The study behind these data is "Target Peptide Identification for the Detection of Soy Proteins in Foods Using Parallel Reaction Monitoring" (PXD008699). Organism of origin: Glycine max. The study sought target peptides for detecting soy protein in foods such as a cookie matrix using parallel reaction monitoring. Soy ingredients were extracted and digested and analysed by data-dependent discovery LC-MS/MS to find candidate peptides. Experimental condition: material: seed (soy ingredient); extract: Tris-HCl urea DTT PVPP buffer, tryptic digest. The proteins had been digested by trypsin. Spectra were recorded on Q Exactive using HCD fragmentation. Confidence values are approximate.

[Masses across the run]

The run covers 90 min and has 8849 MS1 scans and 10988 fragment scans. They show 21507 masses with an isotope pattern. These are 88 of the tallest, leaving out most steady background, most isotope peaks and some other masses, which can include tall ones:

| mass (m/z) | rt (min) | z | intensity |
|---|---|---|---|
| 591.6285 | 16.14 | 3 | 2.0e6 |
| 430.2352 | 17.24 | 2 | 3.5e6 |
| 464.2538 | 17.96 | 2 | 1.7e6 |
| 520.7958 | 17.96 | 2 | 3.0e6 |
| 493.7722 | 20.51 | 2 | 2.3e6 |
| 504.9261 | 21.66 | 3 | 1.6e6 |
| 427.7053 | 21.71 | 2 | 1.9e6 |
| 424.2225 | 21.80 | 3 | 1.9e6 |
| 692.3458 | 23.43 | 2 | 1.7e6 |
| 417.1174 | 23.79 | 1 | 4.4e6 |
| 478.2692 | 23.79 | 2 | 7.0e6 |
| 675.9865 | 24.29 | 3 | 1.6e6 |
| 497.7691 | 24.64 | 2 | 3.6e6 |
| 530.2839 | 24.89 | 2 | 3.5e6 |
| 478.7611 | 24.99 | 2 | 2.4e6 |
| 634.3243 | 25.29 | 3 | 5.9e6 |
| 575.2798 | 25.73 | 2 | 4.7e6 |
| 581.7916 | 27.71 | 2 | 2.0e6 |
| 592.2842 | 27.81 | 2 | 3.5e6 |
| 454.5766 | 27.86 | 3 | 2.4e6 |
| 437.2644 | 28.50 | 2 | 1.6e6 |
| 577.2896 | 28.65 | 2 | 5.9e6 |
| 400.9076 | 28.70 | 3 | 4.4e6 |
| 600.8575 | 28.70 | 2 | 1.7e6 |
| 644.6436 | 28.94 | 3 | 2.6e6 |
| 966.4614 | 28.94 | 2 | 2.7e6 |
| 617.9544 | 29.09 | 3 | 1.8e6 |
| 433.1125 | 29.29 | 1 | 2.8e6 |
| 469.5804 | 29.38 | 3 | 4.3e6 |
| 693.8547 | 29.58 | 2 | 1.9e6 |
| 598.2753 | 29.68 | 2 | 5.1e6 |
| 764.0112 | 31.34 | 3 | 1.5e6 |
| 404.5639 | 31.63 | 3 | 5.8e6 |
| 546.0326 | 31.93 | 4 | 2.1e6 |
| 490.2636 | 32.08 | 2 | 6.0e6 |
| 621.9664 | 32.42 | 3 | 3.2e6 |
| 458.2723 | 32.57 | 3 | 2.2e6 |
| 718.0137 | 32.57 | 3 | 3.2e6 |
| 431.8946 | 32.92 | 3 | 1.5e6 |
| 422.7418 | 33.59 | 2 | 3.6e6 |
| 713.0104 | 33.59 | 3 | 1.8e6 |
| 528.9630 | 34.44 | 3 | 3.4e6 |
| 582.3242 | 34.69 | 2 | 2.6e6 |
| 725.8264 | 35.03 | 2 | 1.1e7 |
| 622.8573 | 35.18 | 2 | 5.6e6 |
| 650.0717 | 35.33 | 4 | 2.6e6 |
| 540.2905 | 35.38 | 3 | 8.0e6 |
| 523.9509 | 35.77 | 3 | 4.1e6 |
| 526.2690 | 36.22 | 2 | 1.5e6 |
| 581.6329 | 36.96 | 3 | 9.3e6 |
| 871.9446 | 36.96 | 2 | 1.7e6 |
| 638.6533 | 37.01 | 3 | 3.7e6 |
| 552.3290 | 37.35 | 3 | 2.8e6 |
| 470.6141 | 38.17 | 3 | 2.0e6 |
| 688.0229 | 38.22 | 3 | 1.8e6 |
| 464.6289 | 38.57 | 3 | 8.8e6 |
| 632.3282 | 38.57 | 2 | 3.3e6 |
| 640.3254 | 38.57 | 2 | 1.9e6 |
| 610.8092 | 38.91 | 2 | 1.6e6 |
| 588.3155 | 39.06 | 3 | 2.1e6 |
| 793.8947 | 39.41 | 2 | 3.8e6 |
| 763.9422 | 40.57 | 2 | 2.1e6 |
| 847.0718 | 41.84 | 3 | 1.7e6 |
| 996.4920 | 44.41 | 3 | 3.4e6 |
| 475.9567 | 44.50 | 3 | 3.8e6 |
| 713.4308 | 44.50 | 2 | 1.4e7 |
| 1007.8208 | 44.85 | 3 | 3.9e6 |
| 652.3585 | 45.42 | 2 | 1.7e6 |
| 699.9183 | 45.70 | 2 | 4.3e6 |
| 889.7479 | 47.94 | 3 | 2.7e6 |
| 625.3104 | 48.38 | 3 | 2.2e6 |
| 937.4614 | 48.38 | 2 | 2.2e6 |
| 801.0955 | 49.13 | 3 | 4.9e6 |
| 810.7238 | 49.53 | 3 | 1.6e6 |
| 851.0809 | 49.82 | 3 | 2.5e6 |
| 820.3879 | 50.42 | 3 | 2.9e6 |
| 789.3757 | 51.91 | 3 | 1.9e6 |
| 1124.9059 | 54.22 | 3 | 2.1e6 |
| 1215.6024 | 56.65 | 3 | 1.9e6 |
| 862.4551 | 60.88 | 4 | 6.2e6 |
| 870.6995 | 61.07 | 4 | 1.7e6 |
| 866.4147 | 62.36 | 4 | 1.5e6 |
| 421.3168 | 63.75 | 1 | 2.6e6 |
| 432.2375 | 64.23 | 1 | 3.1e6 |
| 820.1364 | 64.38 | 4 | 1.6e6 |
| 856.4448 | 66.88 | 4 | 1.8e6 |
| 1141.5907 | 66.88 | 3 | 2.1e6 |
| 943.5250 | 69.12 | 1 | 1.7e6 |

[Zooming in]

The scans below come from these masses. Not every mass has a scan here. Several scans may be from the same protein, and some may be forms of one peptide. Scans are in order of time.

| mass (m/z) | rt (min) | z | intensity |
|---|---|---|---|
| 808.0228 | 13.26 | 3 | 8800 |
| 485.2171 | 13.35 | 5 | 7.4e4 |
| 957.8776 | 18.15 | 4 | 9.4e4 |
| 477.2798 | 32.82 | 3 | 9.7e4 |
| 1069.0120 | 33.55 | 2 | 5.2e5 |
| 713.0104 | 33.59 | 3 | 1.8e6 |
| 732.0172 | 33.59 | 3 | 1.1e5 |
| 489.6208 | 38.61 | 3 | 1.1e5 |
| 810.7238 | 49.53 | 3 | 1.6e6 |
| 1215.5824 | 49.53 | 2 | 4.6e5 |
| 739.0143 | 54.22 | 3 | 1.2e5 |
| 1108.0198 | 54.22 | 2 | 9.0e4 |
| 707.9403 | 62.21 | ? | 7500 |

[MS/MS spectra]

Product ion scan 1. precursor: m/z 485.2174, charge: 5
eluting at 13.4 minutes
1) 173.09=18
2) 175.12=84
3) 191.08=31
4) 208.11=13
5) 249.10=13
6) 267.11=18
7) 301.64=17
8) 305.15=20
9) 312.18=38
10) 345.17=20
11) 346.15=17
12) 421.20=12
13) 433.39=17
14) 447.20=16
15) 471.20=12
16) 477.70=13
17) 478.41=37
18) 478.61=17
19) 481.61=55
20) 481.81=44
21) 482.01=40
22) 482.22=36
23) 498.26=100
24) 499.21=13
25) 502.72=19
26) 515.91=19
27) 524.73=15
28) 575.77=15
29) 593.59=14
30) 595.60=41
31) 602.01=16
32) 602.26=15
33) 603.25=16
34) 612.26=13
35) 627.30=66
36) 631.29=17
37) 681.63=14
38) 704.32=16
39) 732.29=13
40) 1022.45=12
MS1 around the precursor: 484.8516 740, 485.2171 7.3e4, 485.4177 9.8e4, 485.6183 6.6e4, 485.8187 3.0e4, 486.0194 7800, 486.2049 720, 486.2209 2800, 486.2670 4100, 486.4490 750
Marked peaks:
175.12 → y1
312.18 → y2
498.26 → y3
627.30 → y4
447.20 → y6^2
1022.45 → y7
575.77 → y8^2
704.32 → y10^2
305.15 → y4-H2O^2
502.72 → y7-H2O^2
631.29 → y9-NH3^2
208.11 → b2-H2O
345.17 → b3-H2O
346.15 → b3-NH3
173.09 → b3-H2O^2
602.26 → b5-H2O
603.25 → b5-NH3
301.64 → b5-H2O^2
732.29 → b6-NH3
499.21 → b8-H2O^2
481.61 → prec-H2O^5
481.81 → prec-NH3^5
249.10 → int(EH-H2O)
267.11 → int(EH)
482.01 → prec-NH3^5 iso1
482.22 → prec-NH3^5 iso2
Peptide: QPHQEEEHEQKEEHEWHR, 0.90

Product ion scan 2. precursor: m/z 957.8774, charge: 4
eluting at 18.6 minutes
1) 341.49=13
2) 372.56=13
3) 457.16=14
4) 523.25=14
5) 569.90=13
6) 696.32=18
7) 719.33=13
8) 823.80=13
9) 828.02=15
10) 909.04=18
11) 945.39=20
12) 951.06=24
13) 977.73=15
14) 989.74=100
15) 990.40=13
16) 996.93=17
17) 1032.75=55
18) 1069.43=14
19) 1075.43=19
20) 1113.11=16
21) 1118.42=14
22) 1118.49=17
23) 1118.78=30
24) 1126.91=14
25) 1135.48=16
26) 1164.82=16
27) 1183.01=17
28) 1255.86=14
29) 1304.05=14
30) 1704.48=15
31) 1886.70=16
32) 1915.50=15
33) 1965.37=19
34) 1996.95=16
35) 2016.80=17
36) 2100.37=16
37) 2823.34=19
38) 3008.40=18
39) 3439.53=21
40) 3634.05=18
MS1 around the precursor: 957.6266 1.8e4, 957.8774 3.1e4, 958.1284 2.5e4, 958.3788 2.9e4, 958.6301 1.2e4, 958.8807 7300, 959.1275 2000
Marked peaks:
523.25 → y9^2
951.06 → y24^3
1075.43 → y27^3
457.16 → b4-H2O
Peptide: ESEEEEEDQDEDEEQDKESQESEGSESQREPR with an M+1 precursor, 0.20; or ESEEEEEDQDEDEEQ(deam)DKESQESEGSESQREPR, 0.15; or ESEEEEEDQDEDEEQDKESQ(deam)ESEGSESQREPR, 0.15; or something unlisted, 0.50

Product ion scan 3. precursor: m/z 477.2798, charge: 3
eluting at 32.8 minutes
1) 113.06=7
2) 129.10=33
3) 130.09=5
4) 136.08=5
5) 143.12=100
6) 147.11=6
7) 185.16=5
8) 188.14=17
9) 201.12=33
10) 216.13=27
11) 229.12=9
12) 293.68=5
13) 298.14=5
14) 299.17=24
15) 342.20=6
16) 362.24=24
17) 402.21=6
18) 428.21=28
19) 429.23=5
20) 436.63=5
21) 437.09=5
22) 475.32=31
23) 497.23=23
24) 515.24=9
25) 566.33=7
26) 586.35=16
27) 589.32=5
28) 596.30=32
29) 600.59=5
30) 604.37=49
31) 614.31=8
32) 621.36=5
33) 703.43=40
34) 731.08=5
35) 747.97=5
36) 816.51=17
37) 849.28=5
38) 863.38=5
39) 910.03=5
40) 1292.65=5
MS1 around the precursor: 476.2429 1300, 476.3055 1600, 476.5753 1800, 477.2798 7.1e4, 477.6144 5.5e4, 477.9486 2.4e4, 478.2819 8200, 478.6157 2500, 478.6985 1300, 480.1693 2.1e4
Marked peaks:
147.11 → y1
362.24 → y3
475.32 → y4
604.37 → y5
703.43 → y6
816.51 → y7
566.33 → y10^2
299.17 → b2
428.21 → b3
515.24 → b4
614.31 → b5
129.10 → y1-H2O
130.09 → y1-NH3
586.35 → y5-H2O
293.68 → y5-H2O^2
621.36 → y11-H2O^2
497.23 → b4-H2O
596.30 → b5-H2O
143.12 → a1
188.14 → int(SK-CO)
201.12 → int(IS)
216.13 → int(SK)
229.12 → int(VE)
342.20 → int(IVE)
429.23 → int(ESVI)
Peptide: (cam)-LQESVIVEISKK, 0.75; or something unlisted, 0.25

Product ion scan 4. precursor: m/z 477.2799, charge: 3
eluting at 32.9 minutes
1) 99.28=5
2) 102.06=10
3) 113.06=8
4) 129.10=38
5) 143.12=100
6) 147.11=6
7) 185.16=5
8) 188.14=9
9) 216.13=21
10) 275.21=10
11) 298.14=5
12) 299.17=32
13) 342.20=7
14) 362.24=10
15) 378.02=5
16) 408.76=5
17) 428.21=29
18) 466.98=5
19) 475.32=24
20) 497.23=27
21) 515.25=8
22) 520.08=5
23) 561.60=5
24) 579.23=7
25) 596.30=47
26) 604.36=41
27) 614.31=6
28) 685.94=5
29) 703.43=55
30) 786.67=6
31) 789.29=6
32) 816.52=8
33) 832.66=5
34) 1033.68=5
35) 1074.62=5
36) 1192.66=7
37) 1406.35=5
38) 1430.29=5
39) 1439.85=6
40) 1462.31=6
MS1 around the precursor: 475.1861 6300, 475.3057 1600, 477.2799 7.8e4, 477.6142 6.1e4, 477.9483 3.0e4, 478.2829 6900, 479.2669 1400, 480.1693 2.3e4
Marked peaks:
147.11 → y1
275.21 → y2
362.24 → y3
475.32 → y4
604.36 → y5
703.43 → y6
816.52 → y7
408.76 → y7^2
299.17 → b2
428.21 → b3
515.25 → b4
614.31 → b5
129.10 → y1-H2O
497.23 → b4-H2O
596.30 → b5-H2O
143.12 → a1
188.14 → int(SK-CO)
216.13 → int(SK)
342.20 → int(IVE)
102.06 → imm. E
Peptide: (cam)-LQESVIVEISKK, 0.75; or something unlisted, 0.25

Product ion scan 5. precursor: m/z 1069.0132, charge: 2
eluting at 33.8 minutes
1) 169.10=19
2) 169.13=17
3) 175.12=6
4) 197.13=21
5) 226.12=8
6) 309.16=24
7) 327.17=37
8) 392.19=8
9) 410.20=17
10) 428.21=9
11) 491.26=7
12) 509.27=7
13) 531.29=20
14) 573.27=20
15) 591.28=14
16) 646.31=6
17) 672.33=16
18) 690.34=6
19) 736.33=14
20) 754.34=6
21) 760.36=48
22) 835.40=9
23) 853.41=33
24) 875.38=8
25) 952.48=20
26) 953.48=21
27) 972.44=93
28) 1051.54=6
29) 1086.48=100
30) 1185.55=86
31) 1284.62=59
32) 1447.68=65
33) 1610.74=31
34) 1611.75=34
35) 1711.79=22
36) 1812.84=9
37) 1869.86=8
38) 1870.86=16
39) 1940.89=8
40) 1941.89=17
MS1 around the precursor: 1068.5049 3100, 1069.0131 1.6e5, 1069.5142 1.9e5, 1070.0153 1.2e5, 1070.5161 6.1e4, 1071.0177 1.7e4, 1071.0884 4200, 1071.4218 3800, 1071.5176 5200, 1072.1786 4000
Marked peaks:
175.12 → y1
531.29 → y4
646.31 → y5
760.36 → y6
875.38 → y7
972.44 → y8
1086.48 → y9
1185.55 → y10
1284.62 → y11
1447.68 → y12
1610.74 → y13
1711.79 → y14
1812.84 → y15
1869.86 → y16
1940.89 → y17
197.13 → b2
690.34 → b7
853.41 → b8
952.48 → b9
1051.54 → b10
509.27 → b6-H2O
672.33 → b7-H2O
835.40 → b8-H2O
169.13 → a2
169.10 → int(PA)
226.12 → int(PAG)
327.17 → int(PAGT)
428.21 → int(PAGTT)
591.28 → int(PAGTTY)
953.48 → b9 iso1
1611.75 → y13 iso1
1870.86 → y16 iso1
1941.89 → y17 iso1
Peptide: VPAGTTYYVVNPDNDENLR, 0.99

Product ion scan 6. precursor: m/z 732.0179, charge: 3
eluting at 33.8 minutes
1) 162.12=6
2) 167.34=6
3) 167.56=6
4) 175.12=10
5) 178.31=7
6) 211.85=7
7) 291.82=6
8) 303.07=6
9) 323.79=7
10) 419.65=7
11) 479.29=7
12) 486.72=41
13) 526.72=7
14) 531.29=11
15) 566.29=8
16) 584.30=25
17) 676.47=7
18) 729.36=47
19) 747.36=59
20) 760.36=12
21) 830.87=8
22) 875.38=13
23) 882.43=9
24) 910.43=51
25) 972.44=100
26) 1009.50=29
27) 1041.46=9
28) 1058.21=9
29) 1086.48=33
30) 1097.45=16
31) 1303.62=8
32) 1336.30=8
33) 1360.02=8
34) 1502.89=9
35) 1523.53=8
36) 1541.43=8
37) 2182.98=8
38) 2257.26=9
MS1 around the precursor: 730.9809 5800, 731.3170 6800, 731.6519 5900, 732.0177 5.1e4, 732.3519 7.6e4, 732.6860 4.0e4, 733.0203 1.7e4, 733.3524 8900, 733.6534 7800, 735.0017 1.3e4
Against scan 5, this peptide measures about 57.02 Da heavier. Shared peaks include scan 5's y1, y4, y6, y7, y8 and y9. Shifted by that mass: that scan's b7 to 747.36, b8 to 910.43, b9 to 1009.50.
Marked peaks:
175.12 → y1
531.29 → y4
760.36 → y6
875.38 → y7
972.44 → y8
486.72 → y8^2
1086.48 → y9
584.30 → b6
747.36 → b7
910.43 → b8
1009.50 → b9
566.29 → b6-H2O
729.36 → b7-H2O
882.43 → a8
Peptide: (cam)-VPAGTTYYVVNPDNDENLR, 0.70; or something unlisted, 0.30

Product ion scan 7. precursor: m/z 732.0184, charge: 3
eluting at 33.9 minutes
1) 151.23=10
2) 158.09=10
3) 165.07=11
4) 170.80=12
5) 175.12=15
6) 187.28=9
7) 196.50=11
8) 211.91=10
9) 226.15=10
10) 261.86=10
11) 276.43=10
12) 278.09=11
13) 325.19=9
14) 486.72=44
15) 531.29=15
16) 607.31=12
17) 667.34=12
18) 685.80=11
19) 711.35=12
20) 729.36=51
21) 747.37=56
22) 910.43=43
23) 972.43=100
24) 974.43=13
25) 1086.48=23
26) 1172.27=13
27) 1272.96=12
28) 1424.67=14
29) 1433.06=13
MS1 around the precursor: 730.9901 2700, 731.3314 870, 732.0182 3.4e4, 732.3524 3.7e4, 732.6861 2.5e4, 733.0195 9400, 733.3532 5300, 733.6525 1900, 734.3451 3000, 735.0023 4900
Marked peaks:
175.12 → y1
531.29 → y4
972.43 → y8
486.72 → y8^2
1086.48 → y9
325.19 → b3
747.37 → b7
910.43 → b8
158.09 → y1-NH3
729.36 → b7-H2O
226.15 → a2
Peptide: (cam)-VPAGTTYYVVNPDNDENLR, 0.40; or something unlisted, 0.60

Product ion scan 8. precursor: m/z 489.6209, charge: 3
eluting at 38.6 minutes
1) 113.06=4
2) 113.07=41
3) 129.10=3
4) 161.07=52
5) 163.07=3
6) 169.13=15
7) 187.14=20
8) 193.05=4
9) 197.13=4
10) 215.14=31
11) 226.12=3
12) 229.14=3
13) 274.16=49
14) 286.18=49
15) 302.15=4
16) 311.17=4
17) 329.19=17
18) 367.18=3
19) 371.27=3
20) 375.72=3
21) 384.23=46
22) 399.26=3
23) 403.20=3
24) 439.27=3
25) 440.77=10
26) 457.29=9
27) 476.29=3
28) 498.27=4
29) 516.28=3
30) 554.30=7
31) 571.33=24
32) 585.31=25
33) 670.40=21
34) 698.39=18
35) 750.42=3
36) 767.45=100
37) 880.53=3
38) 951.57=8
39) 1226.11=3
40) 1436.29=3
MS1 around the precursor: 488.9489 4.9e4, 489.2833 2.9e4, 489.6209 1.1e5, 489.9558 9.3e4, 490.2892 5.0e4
Marked peaks:
329.19 → y3
457.29 → y4
571.33 → y5
670.40 → y6
767.45 → y7
384.23 → y7^2
880.53 → y8
440.77 → y8^2
951.57 → y9
476.29 → y9^2
302.15 → b2
403.20 → b3
516.28 → b4
554.30 → y5-NH3
750.42 → y7-NH3
375.72 → y7-NH3^2
498.27 → b4-H2O
161.07 → a1
274.16 → a2
169.13 → int(PV-CO)
187.14 → int(IT-CO)
197.13 → int(PV)
215.14 → int(IT)
286.18 → int(TLA)
311.17 → int(PVN)
399.26 → int(ITLA)
439.27 → int(PVNK)
Peptide: (cam)-MITLAIPVNKPGR, 0.70; or something unlisted, 0.30

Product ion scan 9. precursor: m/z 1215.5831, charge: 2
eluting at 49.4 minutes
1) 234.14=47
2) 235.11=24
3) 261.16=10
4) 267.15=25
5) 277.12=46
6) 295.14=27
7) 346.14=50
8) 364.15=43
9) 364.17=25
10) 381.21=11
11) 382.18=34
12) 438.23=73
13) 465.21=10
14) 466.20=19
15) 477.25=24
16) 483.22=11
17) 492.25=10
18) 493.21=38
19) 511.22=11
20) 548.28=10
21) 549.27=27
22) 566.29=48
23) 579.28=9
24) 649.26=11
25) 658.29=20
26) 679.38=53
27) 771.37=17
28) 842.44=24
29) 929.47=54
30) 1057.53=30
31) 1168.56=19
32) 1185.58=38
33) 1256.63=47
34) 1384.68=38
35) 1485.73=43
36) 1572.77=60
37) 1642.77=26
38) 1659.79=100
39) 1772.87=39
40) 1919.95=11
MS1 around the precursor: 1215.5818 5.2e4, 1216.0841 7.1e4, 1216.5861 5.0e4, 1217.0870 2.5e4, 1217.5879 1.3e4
Marked peaks:
234.14 → y2
381.21 → y3
438.23 → y4
566.29 → y5
679.38 → y6
842.44 → y7
929.47 → y8
1057.53 → y9
1185.58 → y10
1256.63 → y11
1384.68 → y12
1485.73 → y13
1572.77 → y14
1659.79 → y15
1772.87 → y16
1919.95 → y17
277.12 → b2
364.15 → b3
511.22 → b4
658.29 → b5
771.37 → b6
548.28 → y5-H2O
549.27 → y5-NH3
1168.56 → y10-NH3
1642.77 → y15-NH3
346.14 → b3-H2O
493.21 → b4-H2O
483.22 → a4
235.11 → int(SF)
261.16 → int(FL)
267.15 → int(FF-CO)
295.14 → int(FF)
364.17 → int(SFF-H2O)
382.18 → int(SFF)
492.25 → int(QSYL)
Peptide: FESFFLSSTQAQQSYLQGFSK, 0.99

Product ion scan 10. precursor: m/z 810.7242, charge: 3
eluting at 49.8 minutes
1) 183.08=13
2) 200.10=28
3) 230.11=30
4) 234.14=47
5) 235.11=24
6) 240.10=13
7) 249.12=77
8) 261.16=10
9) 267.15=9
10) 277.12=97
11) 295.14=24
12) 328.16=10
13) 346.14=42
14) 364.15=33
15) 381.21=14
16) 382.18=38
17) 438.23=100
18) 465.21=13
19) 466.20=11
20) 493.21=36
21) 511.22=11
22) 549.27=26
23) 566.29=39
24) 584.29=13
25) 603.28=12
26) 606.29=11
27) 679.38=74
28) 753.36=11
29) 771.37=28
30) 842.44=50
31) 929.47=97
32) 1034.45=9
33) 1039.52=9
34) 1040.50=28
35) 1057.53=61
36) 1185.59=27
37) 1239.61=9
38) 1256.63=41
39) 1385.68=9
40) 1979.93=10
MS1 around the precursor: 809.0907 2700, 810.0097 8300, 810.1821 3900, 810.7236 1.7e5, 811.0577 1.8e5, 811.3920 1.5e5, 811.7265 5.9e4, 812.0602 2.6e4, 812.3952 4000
Same neutral mass as scan 9, at another charge and at about the same time. Recurring here: scan 9's y4, y5, y6, y7, y8, y9, y10 and y11.
Marked peaks:
234.14 → y2
381.21 → y3
438.23 → y4
566.29 → y5
679.38 → y6
842.44 → y7
929.47 → y8
1057.53 → y9
1185.59 → y10
1256.63 → y11
277.12 → b2
364.15 → b3
511.22 → b4
771.37 → b6
549.27 → y5-NH3
1039.52 → y9-H2O
1040.50 → y9-NH3
584.29 → y10-H2O^2
1239.61 → y11-NH3
346.14 → b3-H2O
493.21 → b4-H2O
753.36 → b6-H2O
249.12 → a2
200.10 → int(QA)
230.11 → int(TQ)
235.11 → int(SF)
261.16 → int(FL)
267.15 → int(FF-CO)
295.14 → int(FF)
328.16 → int(QAQ)
382.18 → int(SFF)
Peptide: FESFFLSSTQAQQSYLQGFSK, 0.99

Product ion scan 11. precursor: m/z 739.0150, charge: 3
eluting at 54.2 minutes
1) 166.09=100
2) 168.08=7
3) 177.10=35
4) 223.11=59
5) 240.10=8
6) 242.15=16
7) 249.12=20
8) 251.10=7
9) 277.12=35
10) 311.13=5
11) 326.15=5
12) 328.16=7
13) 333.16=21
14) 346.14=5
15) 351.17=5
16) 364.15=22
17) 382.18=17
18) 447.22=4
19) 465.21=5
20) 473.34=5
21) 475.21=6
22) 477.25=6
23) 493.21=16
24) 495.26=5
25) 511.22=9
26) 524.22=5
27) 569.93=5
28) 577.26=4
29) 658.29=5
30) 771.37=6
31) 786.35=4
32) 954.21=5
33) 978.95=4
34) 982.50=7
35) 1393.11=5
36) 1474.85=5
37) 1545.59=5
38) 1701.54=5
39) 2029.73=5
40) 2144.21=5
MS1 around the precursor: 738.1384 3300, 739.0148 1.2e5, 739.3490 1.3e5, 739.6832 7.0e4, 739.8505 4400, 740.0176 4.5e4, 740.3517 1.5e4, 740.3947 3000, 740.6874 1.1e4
Relative to scan 10, the neutral mass is about 215.13 Da lighter. Shared peaks include scan 10's b2, b3, b4 and b6. Shifted by that mass: that scan's y3 to 166.09 (y1 here), y4 to 223.11 (y2 here), y5 to 351.17 (y3 here).
Marked peaks:
166.09 → y1
223.11 → y2
351.17 → y3
277.12 → b2
364.15 → b3
511.22 → b4
658.29 → b5
771.37 → b6
333.16 → y3-H2O
447.22 → y4-NH3
346.14 → b3-H2O
493.21 → b4-H2O
249.12 → a2
242.15 → int(LQ)
251.10 → int(SY)
328.16 → int(QAQ)
382.18 → int(SFF)
495.26 → int(SFFL)
Peptide: FESFFLSSTQAQQSYLQGF, 0.90

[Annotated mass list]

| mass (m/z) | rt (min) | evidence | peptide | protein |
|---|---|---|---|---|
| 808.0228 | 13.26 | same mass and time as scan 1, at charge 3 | QPHQEEEHEQKEEHEWHR | CG-1 |
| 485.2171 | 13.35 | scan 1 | QPHQEEEHEQKEEHEWHR | CG-1 |
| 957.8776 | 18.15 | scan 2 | ESEEEEEDQDEDEEQDKESQESEGSESQREPR with an M+1 precursor (only a guess) | CG-1, if the peptide is right |
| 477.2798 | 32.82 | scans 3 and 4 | (cam)-LQESVIVEISKK (uncertain) | CG-1, if the peptide is right |
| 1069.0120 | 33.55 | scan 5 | VPAGTTYYVVNPDNDENLR | CG-1 |
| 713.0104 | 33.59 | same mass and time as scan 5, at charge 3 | VPAGTTYYVVNPDNDENLR | CG-1 |
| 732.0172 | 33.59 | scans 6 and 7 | (cam)-VPAGTTYYVVNPDNDENLR (uncertain) | CG-1, if the peptide is right |
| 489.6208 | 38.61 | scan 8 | (cam)-MITLAIPVNKPGR (uncertain) | CG-1, if the peptide is right |
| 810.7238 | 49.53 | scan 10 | FESFFLSSTQAQQSYLQGFSK | CG-1 |
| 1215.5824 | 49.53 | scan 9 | FESFFLSSTQAQQSYLQGFSK | CG-1 |
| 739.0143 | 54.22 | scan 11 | FESFFLSSTQAQQSYLQGF | CG-1 |
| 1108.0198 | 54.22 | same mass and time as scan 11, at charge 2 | FESFFLSSTQAQQSYLQGF | CG-1 |
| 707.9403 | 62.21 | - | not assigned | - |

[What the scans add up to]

- Scans 1, 5, 9, 10 and 11: 4 peptides of Beta-conglycinin alpha' subunit (CG-1, P11827). These scans cover residues 110-127, 303-321 and 335-355 of its 621 residues. Scans 2, 3, 4, 6, 7 and 8 may belong here too.